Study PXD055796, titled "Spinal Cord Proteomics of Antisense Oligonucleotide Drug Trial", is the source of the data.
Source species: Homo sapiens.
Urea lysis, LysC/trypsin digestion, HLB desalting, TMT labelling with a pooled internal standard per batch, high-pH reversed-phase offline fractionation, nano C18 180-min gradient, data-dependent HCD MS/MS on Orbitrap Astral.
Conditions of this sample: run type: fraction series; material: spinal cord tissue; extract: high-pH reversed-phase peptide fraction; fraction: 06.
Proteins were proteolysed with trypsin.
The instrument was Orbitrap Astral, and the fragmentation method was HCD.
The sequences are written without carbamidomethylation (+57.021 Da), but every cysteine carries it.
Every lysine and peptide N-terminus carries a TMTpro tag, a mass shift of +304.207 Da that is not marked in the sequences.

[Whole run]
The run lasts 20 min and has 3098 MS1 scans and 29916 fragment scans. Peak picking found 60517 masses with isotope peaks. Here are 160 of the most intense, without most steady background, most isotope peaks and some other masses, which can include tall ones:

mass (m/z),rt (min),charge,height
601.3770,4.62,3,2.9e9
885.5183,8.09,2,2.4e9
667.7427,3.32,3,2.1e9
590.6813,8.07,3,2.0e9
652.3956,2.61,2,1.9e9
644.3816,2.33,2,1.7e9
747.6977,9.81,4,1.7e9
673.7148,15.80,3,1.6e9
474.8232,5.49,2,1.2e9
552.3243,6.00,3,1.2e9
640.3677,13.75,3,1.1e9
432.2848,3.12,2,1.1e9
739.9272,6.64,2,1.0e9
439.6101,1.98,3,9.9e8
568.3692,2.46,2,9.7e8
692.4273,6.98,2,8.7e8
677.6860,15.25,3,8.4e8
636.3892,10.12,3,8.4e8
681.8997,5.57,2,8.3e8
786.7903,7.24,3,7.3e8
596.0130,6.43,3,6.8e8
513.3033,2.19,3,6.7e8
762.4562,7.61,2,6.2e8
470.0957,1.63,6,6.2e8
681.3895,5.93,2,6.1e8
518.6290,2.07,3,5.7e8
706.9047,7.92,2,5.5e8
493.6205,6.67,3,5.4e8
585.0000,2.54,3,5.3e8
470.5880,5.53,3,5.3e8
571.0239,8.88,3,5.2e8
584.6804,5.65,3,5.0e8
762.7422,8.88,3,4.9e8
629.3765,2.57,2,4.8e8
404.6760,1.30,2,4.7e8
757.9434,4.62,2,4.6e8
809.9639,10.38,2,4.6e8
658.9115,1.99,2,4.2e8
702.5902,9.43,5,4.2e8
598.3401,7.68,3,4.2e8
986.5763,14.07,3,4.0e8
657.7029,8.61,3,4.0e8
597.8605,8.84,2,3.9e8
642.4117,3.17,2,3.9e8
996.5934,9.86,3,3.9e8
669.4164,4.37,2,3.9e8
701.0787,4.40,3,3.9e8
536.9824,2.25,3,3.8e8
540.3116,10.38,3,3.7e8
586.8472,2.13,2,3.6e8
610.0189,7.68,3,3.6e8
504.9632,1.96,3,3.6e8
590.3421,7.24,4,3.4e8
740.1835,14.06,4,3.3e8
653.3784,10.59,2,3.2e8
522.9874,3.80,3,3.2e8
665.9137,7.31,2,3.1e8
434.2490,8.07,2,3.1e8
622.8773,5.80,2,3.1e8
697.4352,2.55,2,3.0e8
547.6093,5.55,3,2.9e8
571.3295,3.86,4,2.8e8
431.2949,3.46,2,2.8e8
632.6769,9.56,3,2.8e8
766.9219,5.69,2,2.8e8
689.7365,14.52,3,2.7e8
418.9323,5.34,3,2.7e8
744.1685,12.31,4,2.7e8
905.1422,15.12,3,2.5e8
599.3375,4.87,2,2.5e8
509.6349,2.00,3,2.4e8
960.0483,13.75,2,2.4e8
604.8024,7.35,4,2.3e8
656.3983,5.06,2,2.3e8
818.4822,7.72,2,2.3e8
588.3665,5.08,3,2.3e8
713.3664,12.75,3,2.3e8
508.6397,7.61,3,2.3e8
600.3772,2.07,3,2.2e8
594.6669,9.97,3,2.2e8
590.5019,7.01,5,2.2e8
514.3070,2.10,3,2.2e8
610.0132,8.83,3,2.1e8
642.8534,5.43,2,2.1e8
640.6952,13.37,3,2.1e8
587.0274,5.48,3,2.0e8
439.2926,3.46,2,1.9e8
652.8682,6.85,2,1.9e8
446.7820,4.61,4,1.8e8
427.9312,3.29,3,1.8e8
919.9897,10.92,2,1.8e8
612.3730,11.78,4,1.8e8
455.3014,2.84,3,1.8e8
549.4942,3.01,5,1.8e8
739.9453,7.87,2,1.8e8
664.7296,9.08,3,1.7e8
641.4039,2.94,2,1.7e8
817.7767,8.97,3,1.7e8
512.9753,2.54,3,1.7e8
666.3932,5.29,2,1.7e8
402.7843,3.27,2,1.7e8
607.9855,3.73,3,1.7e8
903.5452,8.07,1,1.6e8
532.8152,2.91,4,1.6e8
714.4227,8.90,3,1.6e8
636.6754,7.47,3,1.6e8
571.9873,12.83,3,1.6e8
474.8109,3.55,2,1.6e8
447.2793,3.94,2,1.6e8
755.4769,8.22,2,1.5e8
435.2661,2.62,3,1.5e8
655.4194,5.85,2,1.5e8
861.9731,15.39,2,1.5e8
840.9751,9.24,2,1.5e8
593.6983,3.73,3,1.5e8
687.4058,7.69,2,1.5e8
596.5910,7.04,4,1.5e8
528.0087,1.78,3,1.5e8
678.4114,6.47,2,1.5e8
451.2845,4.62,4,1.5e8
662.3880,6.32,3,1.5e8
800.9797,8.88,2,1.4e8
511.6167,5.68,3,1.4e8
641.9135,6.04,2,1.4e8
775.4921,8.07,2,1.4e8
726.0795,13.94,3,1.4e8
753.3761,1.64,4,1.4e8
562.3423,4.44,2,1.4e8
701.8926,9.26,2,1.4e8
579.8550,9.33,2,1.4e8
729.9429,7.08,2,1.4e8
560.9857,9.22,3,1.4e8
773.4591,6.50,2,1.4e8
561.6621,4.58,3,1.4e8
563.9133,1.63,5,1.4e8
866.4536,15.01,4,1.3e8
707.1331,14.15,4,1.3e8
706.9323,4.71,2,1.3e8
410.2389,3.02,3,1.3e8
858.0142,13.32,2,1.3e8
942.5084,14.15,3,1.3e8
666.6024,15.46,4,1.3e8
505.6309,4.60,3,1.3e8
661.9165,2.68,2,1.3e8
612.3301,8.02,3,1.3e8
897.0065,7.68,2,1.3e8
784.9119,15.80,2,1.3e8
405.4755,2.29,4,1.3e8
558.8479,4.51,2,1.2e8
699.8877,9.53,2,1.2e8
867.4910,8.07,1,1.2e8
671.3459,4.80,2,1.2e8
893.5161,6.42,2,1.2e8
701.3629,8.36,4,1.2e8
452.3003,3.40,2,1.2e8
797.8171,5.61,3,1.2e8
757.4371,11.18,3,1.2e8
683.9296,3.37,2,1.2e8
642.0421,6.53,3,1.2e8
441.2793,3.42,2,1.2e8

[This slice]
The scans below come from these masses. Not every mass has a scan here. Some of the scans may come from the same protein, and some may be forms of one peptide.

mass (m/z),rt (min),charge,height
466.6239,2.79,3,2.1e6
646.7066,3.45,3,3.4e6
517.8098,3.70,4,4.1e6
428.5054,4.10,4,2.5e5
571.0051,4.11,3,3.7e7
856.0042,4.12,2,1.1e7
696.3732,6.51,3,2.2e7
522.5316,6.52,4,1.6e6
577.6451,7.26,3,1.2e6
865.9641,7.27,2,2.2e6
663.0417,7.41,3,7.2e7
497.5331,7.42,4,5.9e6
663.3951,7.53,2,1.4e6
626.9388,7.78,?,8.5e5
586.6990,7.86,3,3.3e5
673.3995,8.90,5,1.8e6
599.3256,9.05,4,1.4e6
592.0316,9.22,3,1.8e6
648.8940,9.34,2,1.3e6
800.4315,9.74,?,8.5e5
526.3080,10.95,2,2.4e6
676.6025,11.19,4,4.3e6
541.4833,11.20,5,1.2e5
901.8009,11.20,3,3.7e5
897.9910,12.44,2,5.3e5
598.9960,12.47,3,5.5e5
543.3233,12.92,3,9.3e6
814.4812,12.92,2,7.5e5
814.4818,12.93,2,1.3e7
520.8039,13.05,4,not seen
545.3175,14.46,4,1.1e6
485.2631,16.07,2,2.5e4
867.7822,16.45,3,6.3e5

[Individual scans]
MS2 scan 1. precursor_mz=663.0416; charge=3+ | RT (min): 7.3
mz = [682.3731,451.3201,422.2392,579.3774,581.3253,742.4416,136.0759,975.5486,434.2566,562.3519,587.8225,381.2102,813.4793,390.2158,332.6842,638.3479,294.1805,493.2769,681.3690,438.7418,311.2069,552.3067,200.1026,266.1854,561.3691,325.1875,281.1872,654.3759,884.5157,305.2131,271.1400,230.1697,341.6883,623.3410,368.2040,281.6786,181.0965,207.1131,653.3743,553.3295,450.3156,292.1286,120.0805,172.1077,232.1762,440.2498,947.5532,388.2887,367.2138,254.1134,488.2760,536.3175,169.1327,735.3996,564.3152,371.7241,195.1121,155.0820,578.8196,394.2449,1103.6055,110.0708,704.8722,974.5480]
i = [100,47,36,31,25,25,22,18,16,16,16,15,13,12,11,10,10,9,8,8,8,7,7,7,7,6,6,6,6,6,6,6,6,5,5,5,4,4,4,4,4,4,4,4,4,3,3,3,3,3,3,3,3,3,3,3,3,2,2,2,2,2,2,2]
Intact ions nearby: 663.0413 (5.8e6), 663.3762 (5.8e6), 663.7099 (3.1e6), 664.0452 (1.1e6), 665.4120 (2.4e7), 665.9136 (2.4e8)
Top candidate: EFTPPVQAAYQK 0.99
Protein: Hemoglobin subunit beta (HBB, P68871) (or a close relative)
Peak assignments:
mz,ion
451.32,y1
579.38,y2
742.44,y3
371.72,y3 2+
813.48,y4
884.52,y5
653.37,y9 2+
434.26,b1
581.33,b2
682.37,b3
975.55,b6
1103.61,b7
561.37,y2-H2O
562.35,y2-NH3
281.68,y2-NH3 2+
553.33,a2
654.38,a3
947.55,a6
172.11,internal QA-CO
195.11,internal PP
200.10,internal QA
271.14,internal QAA
292.13,internal YQ
294.18,internal PPV
325.19,internal PVQ
422.24,internal PPVQ
493.28,internal PPVQA
564.32,internal PPVQAA
120.08,imm(F)
136.08,imm(Y)
305.21,whole tag

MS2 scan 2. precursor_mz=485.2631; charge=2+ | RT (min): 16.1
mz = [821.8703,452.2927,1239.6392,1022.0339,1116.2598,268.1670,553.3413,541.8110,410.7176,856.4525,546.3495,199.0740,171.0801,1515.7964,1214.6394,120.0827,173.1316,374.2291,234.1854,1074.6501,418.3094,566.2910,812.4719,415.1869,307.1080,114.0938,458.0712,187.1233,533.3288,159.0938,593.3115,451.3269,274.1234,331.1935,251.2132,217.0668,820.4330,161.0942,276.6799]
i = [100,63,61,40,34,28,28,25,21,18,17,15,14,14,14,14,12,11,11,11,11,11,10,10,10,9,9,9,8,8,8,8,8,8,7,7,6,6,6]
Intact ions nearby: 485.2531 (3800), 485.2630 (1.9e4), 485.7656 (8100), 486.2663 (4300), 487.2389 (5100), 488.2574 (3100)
Top candidate: unknown

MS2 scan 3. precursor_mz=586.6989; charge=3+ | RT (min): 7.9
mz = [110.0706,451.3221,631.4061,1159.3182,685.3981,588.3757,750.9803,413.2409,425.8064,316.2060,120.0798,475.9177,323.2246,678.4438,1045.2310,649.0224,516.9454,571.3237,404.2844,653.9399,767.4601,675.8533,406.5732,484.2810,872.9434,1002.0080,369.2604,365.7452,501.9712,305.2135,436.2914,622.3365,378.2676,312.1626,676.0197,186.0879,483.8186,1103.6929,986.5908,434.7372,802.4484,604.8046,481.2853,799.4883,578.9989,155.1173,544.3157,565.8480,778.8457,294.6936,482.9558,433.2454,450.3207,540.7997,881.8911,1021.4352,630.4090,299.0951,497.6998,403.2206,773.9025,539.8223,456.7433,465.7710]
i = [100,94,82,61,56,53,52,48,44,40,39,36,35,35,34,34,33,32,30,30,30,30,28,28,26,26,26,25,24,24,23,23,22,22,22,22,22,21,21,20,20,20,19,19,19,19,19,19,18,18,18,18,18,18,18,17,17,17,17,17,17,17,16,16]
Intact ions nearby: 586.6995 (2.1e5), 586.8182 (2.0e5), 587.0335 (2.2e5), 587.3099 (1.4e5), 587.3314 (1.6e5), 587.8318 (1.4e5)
Top candidate: VVAGVANALAHK 0.90
Protein: Hemoglobin subunit beta (HBB, P68871) (or a close relative)
Peak assignments:
mz,ion
451.32,y1
588.38,y2
294.69,y2 2+
404.28,b1
631.41,b4
986.59,b8
110.07,imm(H)
305.21,whole tag

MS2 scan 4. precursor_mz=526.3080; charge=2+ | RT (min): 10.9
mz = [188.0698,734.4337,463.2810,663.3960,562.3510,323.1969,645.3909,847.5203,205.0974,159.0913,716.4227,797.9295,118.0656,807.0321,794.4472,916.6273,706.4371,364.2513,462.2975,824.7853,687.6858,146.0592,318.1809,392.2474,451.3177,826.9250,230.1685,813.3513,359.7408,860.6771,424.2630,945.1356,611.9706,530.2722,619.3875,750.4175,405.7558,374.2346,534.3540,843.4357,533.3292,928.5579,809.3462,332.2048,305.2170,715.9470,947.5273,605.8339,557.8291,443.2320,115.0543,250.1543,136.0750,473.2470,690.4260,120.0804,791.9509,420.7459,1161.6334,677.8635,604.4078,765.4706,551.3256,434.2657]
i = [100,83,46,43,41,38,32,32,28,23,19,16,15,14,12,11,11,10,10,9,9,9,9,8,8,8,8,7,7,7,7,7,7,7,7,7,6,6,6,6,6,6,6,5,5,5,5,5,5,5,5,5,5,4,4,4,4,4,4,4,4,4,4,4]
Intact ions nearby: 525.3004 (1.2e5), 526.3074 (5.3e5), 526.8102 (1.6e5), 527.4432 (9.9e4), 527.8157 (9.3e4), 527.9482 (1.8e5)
Top candidate: SAVTALW 0.99
Protein: Hemoglobin subunit beta (HBB, P68871) (or a close relative)
Peak assignments:
mz,ion
205.10,y1
318.18,y2
392.25,b1
463.28,b2
562.35,b3
663.40,b4
734.43,b5
847.52,b6
645.39,b4-H2O
716.42,b5-H2O
364.25,a1
534.35,a3
706.44,a5
159.09,imm(W)

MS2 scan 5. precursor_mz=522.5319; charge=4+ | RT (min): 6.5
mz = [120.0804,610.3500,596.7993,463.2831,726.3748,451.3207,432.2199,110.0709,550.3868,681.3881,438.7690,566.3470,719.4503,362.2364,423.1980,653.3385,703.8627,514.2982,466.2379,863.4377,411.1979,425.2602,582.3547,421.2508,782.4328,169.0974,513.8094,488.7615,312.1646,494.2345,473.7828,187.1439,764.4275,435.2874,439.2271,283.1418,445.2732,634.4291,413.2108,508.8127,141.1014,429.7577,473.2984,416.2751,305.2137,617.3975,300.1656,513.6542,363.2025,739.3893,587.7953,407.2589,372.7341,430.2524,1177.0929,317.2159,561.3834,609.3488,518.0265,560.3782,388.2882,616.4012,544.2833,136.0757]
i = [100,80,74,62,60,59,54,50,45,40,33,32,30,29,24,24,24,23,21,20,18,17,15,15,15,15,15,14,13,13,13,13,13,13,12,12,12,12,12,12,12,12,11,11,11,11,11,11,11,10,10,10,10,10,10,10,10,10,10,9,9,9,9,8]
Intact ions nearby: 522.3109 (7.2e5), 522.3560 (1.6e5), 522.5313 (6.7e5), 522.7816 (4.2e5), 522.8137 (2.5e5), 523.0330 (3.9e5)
Top candidate: GTFATLSELHCDK 0.99
Protein: Hemoglobin subunit beta (HBB, P68871) (or a close relative)
Peak assignments:
mz,ion
451.32,y1
566.35,y2
726.37,y3
863.44,y4
432.22,y4 2+
488.76,y5 2+
596.80,y7 2+
653.34,y8 2+
703.86,y9 2+
739.39,y10 2+
362.24,b1
463.28,b2
610.35,b3
681.39,b4
782.43,b5
544.28,y6-H2O 2+
587.80,y7-H2O 2+
445.27,b2-H2O
764.43,b5-H2O
435.29,a2
582.35,a3
518.03,parent-H2O 4+
110.07,imm(H)
120.08,imm(F)
305.21,whole tag

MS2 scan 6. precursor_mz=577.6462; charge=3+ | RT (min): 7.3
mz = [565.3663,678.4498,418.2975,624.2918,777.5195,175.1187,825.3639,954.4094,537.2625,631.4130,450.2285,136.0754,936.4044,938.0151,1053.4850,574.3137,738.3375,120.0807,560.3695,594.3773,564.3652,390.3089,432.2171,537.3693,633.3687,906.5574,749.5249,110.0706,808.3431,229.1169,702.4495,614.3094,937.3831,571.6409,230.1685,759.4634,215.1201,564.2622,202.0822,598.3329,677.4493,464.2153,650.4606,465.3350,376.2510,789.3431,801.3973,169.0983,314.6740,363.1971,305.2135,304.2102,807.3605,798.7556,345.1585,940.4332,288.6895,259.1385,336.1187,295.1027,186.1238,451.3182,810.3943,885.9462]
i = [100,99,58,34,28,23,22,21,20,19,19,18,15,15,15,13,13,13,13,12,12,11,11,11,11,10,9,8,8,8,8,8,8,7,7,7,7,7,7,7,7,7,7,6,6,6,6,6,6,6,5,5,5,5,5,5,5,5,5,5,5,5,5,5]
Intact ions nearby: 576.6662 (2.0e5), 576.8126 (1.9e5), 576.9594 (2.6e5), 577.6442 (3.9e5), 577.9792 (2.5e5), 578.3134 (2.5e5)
Top candidate: LFIVESNSSSSTR 0.99
Protein: Glutamate--cysteine ligase regulatory subunit (GCLM, P48507)
Peak assignments:
mz,ion
175.12,y1
363.20,y3
450.23,y4
537.26,y5
624.29,y6
738.34,y7
825.36,y8
954.41,y9
1053.49,y10
418.30,b1
565.37,b2
678.45,b3
777.52,b4
906.56,b5
259.14,y2-NH3
432.22,y4-H2O
807.36,y8-H2O
808.34,y8-NH3
936.40,y9-H2O
937.38,y9-NH3
390.31,a1
537.37,a2
650.46,a3
749.52,a4
571.64,parent-H2O 3+
202.08,internal SN
229.12,internal VE
120.08,imm(F)
305.21,whole tag

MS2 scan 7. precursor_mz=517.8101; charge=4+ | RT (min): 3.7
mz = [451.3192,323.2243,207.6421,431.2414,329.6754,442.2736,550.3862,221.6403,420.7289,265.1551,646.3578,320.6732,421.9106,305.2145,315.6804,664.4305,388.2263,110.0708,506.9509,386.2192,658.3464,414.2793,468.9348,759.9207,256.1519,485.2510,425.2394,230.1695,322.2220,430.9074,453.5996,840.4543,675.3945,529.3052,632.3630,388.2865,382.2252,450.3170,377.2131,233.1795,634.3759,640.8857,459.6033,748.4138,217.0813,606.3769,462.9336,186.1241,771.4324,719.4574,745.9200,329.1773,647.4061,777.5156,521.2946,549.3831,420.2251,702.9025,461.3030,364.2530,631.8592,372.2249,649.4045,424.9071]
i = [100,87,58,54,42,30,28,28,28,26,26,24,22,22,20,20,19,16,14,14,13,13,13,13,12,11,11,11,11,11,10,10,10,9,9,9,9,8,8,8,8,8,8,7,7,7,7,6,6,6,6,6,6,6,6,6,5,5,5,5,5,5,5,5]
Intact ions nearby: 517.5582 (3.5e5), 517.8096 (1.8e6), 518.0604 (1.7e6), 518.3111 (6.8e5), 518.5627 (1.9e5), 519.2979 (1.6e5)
Top candidate: HSELKDAVEK 0.80; else HSELKDAEVK 0.15
Two adjacent residues could be the other way round.
Protein: Sodium channel and clathrin linker 1 (SCLT1, Q96NL6), if the peptide is right
Peak assignments for the first candidate:
mz,ion
451.32,y1
649.40,y6 2+
442.27,b1
221.64,b1 2+
529.31,b2
265.16,b2 2+
658.35,b3
329.68,b3 2+
771.43,b4
386.22,b4 2+
640.89,y6-NH3 2+
256.15,b2-H2O 2+
320.67,b3-H2O 2+
377.21,b4-H2O 2+
414.28,a1
110.07,imm(H)
305.21,whole tag

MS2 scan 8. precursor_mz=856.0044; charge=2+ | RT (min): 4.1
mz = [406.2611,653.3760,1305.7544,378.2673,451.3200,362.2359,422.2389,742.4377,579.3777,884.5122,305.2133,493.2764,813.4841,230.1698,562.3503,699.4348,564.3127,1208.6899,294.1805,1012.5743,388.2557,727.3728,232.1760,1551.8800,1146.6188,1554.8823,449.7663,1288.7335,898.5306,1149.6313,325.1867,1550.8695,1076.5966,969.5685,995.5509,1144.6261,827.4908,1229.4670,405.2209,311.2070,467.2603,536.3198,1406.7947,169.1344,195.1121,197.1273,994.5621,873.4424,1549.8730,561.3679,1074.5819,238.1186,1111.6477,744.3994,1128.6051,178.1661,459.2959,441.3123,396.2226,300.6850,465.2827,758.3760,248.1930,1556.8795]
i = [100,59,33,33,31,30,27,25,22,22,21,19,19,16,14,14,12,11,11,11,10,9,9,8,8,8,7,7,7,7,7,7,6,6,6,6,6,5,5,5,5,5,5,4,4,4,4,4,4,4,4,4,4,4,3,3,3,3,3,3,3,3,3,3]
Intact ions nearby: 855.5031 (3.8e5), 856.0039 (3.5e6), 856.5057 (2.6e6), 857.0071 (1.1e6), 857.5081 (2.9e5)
Compared with scan 1, the neutral mass is about 276.11 Da lighter. Shared peaks include scan 1's y1, y2, y3, y4, y5 and y9 2+. Moved by the same mass: scan 1's b3 to 406.26 (b1 here), b6 to 699.43 (b4 here), b7 to 827.49 (b5 here).
Top candidate: TPPVQAAYQK 0.99
Protein: Hemoglobin subunit beta (HBB, P68871) (or a close relative)
Peak assignments:
mz,ion
451.32,y1
579.38,y2
742.44,y3
813.48,y4
884.51,y5
1012.57,y6
1111.65,y7
1208.69,y8
1305.75,y9
653.38,y9 2+
406.26,b1
699.43,b4
827.49,b5
898.53,b6
969.57,b7
561.37,y2-H2O
562.35,y2-NH3
995.55,y6-NH3
1288.73,y9-NH3
378.27,a1
169.13,internal PV-CO
195.11,internal PP
197.13,internal PV
294.18,internal PPV
325.19,internal PVQ
396.22,internal PVQA
422.24,internal PPVQ
467.26,internal PVQAA
493.28,internal PPVQA
564.31,internal PPVQAA
305.21,whole tag

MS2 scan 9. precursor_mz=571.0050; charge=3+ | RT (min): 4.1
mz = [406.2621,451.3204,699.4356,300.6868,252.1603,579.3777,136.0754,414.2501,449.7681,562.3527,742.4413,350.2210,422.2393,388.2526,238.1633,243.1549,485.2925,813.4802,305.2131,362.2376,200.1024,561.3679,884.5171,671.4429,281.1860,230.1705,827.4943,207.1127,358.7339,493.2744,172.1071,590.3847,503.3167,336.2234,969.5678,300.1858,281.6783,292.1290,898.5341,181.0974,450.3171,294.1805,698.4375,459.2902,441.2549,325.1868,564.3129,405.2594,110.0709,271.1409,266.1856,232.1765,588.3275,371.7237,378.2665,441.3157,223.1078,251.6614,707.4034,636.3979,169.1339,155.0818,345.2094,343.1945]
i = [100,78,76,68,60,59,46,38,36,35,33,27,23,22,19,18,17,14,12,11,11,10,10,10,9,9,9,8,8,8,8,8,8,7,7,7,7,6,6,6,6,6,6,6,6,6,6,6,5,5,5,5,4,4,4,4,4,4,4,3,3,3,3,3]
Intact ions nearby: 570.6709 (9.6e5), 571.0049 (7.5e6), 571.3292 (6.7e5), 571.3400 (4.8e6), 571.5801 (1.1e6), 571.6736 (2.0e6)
The same neutral mass as scan 8, at another charge and at about the same time. Shared peaks include scan 8's b5, b6, b7, y1, y2, y3, y4 and y5.
Top candidate: TPPVQAAYQK 0.99
Protein: Hemoglobin subunit beta (HBB, P68871) (or a close relative)
Peak assignments:
mz,ion
451.32,y1
579.38,y2
742.44,y3
371.72,y3 2+
813.48,y4
884.52,y5
406.26,b1
503.32,b2
699.44,b4
827.49,b5
898.53,b6
969.57,b7
561.37,y2-H2O
562.35,y2-NH3
281.68,y2-NH3 2+
378.27,a1
671.44,a4
172.11,internal QA-CO
200.10,internal QA
271.14,internal QAA
292.13,internal YQ
294.18,internal PPV
325.19,internal PVQ
422.24,internal PPVQ
493.27,internal PPVQA
564.31,internal PPVQAA
136.08,imm(Y)
305.21,whole tag

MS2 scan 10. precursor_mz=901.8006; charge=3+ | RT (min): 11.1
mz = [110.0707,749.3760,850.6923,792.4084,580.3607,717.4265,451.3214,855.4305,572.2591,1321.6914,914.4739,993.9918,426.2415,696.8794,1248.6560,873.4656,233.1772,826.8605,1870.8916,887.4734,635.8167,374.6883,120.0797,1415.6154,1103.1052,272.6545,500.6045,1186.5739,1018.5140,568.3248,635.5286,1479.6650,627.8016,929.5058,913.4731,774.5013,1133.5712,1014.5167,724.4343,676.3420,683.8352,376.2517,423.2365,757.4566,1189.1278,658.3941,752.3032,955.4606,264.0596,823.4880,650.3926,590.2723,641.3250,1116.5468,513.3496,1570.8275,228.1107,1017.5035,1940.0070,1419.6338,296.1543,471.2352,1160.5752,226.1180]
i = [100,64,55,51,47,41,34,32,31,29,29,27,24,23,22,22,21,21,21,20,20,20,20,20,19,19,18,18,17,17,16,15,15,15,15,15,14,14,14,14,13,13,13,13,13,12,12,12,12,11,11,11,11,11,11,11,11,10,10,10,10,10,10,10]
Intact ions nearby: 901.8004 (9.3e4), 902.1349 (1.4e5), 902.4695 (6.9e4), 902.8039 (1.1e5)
Top candidate: WWDNLNHLNQFVDHEK 0.90
Protein: Isopentenyl-diphosphate Delta-isomerase 1 (IDI1, Q13907)
Peak assignments:
mz,ion
451.32,y1
580.36,y2
717.43,y3
1570.83,y10
676.34,y14 3+
792.41,b3
1133.57,b6
635.82,b7 2+
749.38,b9 2+
993.99,b13 2+
1116.55,b6-NH3
110.07,imm(H)
120.08,imm(F)

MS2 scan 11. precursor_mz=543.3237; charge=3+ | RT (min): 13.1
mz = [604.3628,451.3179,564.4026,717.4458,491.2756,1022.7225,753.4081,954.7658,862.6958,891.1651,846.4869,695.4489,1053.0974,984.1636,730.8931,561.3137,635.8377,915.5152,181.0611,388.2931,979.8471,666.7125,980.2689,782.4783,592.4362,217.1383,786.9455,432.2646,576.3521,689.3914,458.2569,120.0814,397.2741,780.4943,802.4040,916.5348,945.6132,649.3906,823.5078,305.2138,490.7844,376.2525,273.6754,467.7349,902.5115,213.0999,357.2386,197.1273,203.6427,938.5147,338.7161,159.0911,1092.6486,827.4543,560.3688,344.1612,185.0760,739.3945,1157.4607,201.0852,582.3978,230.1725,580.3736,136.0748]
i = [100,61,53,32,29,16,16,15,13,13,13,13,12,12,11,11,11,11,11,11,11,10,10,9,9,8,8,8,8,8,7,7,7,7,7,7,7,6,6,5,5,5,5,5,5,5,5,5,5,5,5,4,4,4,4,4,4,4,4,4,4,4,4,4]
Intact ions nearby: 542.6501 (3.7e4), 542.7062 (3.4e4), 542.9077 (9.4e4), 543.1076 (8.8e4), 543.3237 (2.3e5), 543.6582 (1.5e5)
Top candidate: ADLIESMLK 0.99
Protein: L-lactate dehydrogenase B chain (LDHB, P07195)
Peak assignments:
mz,ion
451.32,y1
564.40,y2
695.45,y3
782.48,y4
376.25,b1
491.28,b2
604.36,b3
717.45,b4
846.49,b5
915.52,b6-H2O
305.21,whole tag

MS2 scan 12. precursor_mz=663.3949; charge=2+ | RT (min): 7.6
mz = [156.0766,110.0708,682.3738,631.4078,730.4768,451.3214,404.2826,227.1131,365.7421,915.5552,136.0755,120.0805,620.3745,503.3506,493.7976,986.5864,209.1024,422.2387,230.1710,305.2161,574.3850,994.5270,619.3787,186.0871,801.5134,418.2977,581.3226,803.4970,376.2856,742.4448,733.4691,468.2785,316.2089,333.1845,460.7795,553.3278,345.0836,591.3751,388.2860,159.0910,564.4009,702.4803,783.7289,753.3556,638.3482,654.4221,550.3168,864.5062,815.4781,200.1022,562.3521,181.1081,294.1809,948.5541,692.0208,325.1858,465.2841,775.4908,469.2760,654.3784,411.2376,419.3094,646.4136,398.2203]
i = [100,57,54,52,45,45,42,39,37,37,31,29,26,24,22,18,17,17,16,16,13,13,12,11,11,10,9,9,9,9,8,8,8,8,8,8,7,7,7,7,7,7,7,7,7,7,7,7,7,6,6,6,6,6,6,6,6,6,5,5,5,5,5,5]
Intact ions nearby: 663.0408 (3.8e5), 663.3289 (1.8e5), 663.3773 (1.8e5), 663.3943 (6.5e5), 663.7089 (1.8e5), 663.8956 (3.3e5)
Against scan 3, the neutral mass is about 432.30 Da lighter. Shared peaks include that scan's b1, b4 and b8. Shifted by that mass: that scan's y2 to 156.08 (y1 here).
Top candidate: VVAGVANALAH 0.99
Protein: Hemoglobin subunit beta (HBB, P68871) (or a close relative)
Peak assignments:
mz,ion
156.08,y1
227.11,y2
411.24,y4
404.28,b1
503.35,b2
574.39,b3
631.41,b4
730.48,b5
801.51,b6
915.56,b7
986.59,b8
209.10,y2-H2O
376.29,a1
702.48,a5
186.09,internal AN
110.07,imm(H)
305.22,whole tag

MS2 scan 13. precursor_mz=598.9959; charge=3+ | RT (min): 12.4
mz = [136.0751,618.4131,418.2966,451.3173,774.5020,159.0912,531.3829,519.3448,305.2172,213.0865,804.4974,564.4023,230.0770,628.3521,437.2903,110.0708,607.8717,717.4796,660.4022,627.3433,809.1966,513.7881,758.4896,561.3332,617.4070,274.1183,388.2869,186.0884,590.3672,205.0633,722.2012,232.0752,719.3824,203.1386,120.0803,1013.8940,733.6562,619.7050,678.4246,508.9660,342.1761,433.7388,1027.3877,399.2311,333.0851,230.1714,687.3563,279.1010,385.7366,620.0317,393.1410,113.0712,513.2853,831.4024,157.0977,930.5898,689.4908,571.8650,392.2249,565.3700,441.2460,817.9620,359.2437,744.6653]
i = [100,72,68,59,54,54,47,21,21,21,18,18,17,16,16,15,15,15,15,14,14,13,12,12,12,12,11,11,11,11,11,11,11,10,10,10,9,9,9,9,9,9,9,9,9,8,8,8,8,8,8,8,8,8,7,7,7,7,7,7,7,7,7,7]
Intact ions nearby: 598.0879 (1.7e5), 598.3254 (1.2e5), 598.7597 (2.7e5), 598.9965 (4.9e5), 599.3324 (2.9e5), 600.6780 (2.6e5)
Top candidate: ITVVGVGQVGM[Oxidation]ACAI 0.99
Protein: L-lactate dehydrogenase B chain (LDHB, P07195)
Peak assignments:
mz,ion
203.14,y2
418.30,b1
519.34,b2
618.41,b3
717.48,b4
774.50,b5
930.59,b7
689.49,a4
342.18,internal GVGQ

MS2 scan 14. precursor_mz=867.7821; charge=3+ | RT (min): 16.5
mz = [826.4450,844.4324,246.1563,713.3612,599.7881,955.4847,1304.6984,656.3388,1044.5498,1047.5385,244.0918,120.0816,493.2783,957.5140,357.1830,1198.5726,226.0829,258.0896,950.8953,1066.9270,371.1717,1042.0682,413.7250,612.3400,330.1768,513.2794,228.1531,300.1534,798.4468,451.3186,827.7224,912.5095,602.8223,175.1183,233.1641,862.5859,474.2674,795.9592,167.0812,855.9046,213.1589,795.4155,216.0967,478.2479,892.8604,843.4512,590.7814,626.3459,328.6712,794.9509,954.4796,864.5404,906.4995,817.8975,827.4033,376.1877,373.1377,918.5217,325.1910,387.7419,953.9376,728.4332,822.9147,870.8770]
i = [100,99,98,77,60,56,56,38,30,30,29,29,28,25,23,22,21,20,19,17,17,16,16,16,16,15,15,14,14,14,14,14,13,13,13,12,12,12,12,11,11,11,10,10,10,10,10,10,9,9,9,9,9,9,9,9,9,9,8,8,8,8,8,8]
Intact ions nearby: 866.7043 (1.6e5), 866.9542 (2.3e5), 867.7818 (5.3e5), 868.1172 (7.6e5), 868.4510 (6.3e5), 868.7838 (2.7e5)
Top candidate: GMYGIENEVFLSLPCILN[Deamidated]AR 0.98
Protein: L-lactate dehydrogenase B chain (LDHB, P07195)
Peak assignments:
mz,ion
175.12,y1
246.16,y2
474.27,y4
844.43,y7
957.51,y8
1044.55,y9
1304.70,y11
493.28,b2
656.34,b3
713.36,b4
826.45,b5
955.48,b6
1198.57,b8
827.40,y7-NH3
798.45,a5
216.10,internal EN-CO
226.08,internal EN-H2O
244.09,internal EN
258.09,internal PC
300.15,internal GIE
371.17,internal LPC
373.14,internal ENE
376.19,internal EVF
120.08,imm(F)

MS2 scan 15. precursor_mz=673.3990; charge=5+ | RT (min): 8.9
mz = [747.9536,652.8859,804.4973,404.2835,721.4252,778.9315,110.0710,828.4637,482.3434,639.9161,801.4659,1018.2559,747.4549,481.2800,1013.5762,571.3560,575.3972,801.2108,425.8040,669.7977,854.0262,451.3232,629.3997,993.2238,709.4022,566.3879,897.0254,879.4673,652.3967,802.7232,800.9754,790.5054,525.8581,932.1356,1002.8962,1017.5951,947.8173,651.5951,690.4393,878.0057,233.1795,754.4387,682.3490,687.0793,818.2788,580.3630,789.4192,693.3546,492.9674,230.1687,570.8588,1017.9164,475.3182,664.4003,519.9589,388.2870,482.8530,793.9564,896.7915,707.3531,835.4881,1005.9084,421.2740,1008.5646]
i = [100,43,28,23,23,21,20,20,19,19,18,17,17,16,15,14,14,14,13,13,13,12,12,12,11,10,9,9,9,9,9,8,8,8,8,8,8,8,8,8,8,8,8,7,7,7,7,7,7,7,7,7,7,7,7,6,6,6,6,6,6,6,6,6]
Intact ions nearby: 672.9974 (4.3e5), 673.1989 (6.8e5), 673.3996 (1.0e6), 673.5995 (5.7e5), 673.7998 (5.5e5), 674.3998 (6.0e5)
Top candidate: KLISVETDIVVDHYKEEK as its M+1 isotope 0.99
Protein: Heat shock protein 75 kDa, mitochondrial (TRAP1, Q12931)
Peak assignments:
mz,ion
451.32,y1
580.36,y2
709.40,y3
571.36,y4 2+
652.89,y5 2+
721.43,y6 2+
481.28,y6 3+
778.93,y7 2+
828.46,y8 2+
878.01,y9 2+
425.80,b2 2+
482.34,b3 2+
525.86,b4 2+
575.40,b5 2+
639.92,b6 2+
690.44,b7 2+
747.95,b8 2+
804.50,b9 2+
854.03,b10 2+
566.39,b5-H2O 2+
669.80,parent-NH3 5+
110.07,imm(H)

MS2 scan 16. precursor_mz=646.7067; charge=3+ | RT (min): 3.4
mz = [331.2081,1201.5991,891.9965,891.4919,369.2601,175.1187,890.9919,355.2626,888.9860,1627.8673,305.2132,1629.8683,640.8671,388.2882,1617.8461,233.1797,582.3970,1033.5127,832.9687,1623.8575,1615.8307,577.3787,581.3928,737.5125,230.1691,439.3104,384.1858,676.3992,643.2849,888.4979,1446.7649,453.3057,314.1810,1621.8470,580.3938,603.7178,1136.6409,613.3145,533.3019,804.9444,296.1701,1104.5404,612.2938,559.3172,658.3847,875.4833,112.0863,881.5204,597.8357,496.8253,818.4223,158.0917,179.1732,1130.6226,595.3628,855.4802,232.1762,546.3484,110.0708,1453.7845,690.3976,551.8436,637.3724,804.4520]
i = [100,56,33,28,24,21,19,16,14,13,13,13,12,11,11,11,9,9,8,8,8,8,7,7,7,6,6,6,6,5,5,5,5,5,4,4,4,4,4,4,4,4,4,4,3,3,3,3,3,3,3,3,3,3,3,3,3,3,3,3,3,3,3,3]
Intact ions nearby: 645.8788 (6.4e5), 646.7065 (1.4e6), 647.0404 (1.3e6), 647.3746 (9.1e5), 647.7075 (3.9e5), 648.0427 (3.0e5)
Top candidate: KPASQCVLDGVR 0.99
Protein: Inhibitor of nuclear factor kappa-B kinase subunit alpha (CHUK, O15111)
Peak assignments:
mz,ion
175.12,y1
331.21,y3
559.32,y5
658.38,y6
818.42,y7
1033.51,y9
1104.54,y10
1201.60,y11
737.51,b1
369.26,b1 2+
453.31,b3 2+
496.83,b4 2+
640.87,b6 2+
690.40,b7 2+
804.45,b9 2+
832.97,b10 2+
158.09,y1-NH3
314.18,y3-NH3
551.84,b5-H2O 2+
384.19,internal PASQ
643.28,internal PASQCV
112.09,imm(R-NH3)
305.21,whole tag

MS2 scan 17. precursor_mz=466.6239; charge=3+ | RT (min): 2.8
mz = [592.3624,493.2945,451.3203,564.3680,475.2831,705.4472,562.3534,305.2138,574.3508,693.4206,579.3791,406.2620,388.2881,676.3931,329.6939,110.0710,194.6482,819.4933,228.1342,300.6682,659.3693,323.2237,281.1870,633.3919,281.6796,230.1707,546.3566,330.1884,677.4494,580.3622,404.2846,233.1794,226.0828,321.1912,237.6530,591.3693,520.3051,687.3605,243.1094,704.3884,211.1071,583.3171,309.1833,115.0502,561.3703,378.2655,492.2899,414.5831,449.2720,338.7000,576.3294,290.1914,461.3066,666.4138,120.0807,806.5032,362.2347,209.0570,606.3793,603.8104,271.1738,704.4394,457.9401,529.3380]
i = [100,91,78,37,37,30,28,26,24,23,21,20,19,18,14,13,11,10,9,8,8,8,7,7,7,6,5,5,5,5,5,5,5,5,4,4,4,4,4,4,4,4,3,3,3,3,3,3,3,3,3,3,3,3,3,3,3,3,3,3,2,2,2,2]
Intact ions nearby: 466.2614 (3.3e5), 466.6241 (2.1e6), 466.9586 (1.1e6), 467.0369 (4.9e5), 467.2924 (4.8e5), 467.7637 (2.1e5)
Top candidate: TSVINQK 0.99
Protein: L-lactate dehydrogenase B chain (LDHB, P07195)
Peak assignments:
mz,ion
451.32,y1
579.38,y2
290.19,y2 2+
693.42,y3
806.50,y4
406.26,b1
493.29,b2
592.36,b3
705.45,b4
819.49,b5
561.37,y2-H2O
562.35,y2-NH3
281.68,y2-NH3 2+
676.39,y3-NH3
338.70,y3-NH3 2+
475.28,b2-H2O
574.35,b3-H2O
378.27,a1
564.37,a3
677.45,a4
228.13,internal IN
243.11,internal NQ
305.21,whole tag

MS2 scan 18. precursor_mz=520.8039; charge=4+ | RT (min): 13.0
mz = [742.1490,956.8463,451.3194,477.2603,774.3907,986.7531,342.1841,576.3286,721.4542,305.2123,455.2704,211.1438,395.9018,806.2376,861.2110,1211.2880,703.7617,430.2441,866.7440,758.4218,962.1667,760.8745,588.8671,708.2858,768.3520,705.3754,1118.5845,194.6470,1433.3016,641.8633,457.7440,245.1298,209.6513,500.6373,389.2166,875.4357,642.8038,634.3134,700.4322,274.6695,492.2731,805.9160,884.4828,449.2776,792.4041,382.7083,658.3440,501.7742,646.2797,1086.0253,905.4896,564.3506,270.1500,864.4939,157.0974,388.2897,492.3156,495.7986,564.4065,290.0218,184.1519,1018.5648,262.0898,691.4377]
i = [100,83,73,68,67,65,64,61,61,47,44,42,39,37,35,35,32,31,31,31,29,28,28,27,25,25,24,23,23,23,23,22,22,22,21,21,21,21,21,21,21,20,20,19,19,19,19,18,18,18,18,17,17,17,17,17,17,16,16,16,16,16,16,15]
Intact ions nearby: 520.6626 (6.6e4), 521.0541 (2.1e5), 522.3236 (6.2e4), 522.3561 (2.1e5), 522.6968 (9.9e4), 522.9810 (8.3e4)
Top candidate: GDVESIPIMLVGNK 0.99
Protein: GTP-binding protein Di-Ras2 (DIRAS2, Q96HU8)
Peak assignments:
mz,ion
451.32,y1
721.45,y4
477.26,b2
576.33,b3
705.38,b4
792.40,b5
905.49,b6
274.67,y2-NH3 2+
774.39,b5-H2O
342.18,internal PIM
455.27,internal IPIM
305.21,whole tag

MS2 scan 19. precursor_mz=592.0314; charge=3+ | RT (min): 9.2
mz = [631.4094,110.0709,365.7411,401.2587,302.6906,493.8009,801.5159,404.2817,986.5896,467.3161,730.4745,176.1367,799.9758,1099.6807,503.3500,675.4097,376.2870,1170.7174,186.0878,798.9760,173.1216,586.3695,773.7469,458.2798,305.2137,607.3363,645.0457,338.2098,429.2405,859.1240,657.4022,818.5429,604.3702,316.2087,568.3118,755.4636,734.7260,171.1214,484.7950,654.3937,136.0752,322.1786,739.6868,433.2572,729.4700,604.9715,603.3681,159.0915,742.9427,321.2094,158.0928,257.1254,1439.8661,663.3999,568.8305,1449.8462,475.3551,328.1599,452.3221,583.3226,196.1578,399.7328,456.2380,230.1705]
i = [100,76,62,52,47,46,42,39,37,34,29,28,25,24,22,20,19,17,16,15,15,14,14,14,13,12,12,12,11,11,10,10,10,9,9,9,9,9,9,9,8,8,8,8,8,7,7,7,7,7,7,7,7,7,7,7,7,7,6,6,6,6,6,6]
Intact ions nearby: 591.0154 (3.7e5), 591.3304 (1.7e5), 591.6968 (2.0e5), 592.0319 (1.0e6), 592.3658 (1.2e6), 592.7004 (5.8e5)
Relative to scan 3, this peptide measures about 16.00 Da heavier. The peaks in common include that scan's b1, b4 and b8. Shifted by that mass, divided by the ion's charge: that scan's y2 to 604.37, y2 2+ to 302.69.
Top candidate: VVAGVANALAH[Oxidation]K 0.90
Protein: Hemoglobin subunit beta (HBB, P68871) (or a close relative)
Peak assignments:
mz,ion
604.37,y2
302.69,y2 2+
675.41,y3
338.21,y3 2+
404.28,b1
503.35,b2
631.41,b4
730.47,b5
801.52,b6
986.59,b8
1099.68,b9
1170.72,b10
657.40,y3-H2O
376.29,a1
475.36,a2
158.09,internal AN-CO
186.09,internal AN
257.13,internal ANA
110.07,imm(H)
305.21,whole tag

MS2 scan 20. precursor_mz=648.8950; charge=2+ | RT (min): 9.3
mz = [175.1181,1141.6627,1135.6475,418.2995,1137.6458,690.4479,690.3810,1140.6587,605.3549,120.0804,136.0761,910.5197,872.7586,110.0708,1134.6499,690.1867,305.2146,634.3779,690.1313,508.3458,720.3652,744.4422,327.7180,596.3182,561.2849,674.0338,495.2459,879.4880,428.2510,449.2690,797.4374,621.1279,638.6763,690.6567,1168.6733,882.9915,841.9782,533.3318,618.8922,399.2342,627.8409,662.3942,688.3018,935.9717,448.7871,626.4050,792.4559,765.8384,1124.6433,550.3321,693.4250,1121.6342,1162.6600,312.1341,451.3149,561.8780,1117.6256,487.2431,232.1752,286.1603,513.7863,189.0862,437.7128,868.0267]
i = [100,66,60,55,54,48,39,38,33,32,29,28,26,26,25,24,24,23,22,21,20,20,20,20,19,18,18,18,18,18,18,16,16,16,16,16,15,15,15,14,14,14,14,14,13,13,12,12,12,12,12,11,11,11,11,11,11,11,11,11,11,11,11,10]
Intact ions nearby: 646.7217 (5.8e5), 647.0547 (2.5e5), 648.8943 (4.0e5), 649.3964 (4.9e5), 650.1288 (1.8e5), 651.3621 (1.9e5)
Top candidate: LSEYIVLR 0.98
Protein: Neuron navigator 2 (NAV2, Q8IVL1)
Peak assignments:
mz,ion
175.12,y1
792.46,y6
879.49,y7
418.30,b1
634.38,b3
797.44,b4
910.52,b5
136.08,imm(Y)
305.21,whole tag

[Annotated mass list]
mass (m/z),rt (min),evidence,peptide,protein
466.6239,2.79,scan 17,TSVINQK,LDHB
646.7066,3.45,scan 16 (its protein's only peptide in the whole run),KPASQCVLDGVR,CHUK (rests on one peptide)
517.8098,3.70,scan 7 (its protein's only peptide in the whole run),HSELKDAVEK (uncertain),"SCLT1, if the peptide is right (rests on one peptide)"
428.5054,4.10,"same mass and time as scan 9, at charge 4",TPPVQAAYQK,HBB (or a close relative)
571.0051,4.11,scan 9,TPPVQAAYQK,HBB (or a close relative)
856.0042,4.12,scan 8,TPPVQAAYQK,HBB (or a close relative)
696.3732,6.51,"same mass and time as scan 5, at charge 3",GTFATLSELHCDK,HBB (or a close relative)
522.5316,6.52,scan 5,GTFATLSELHCDK,HBB (or a close relative)
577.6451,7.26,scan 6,LFIVESNSSSSTR,GCLM
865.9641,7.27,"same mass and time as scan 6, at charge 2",LFIVESNSSSSTR,GCLM
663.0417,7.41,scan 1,EFTPPVQAAYQK,HBB (or a close relative)
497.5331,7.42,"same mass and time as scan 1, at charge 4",EFTPPVQAAYQK,HBB (or a close relative)
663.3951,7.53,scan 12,VVAGVANALAH,HBB (or a close relative)
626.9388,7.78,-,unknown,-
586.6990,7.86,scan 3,VVAGVANALAHK,HBB (or a close relative)
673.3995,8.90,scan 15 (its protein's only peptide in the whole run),KLISVETDIVVDHYKEEK as its M+1 isotope,TRAP1 (rests on one peptide)
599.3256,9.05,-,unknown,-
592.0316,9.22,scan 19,VVAGVANALAH[Oxidation]K,HBB (or a close relative)
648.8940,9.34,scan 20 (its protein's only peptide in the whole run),LSEYIVLR,NAV2 (rests on one peptide)
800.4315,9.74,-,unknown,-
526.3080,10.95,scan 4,SAVTALW,HBB (or a close relative)
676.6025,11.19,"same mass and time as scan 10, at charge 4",WWDNLNHLNQFVDHEK,IDI1
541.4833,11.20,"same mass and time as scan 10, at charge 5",WWDNLNHLNQFVDHEK,IDI1
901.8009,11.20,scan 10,WWDNLNHLNQFVDHEK,IDI1
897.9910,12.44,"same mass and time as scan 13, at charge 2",ITVVGVGQVGM[Oxidation]ACAI,LDHB
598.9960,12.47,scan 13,ITVVGVGQVGM[Oxidation]ACAI,LDHB
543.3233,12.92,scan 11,ADLIESMLK,LDHB
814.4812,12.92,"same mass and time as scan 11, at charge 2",ADLIESMLK,LDHB
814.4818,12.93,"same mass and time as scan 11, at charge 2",ADLIESMLK,LDHB
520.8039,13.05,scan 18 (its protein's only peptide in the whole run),GDVESIPIMLVGNK,DIRAS2 (rests on one peptide)
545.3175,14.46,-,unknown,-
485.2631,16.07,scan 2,unknown,-
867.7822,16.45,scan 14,GMYGIENEVFLSLPCILN[Deamidated]AR,LDHB

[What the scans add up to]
- Scans 1, 3, 4, 5, 8, 9, 12 and 19: 6 peptides of Hemoglobin subunit beta (HBB, P68871). These scans cover residues 10-16, 84-96 and 122-145 of its 147 residues. 2 of the peptides could also come from a close relative.
- Scans 11, 13, 14 and 17: 4 peptides of L-lactate dehydrogenase B chain (LDHB, P07195). These scans cover residues 24-38, 258-266, 280-299 and 302-308 of its 334 residues.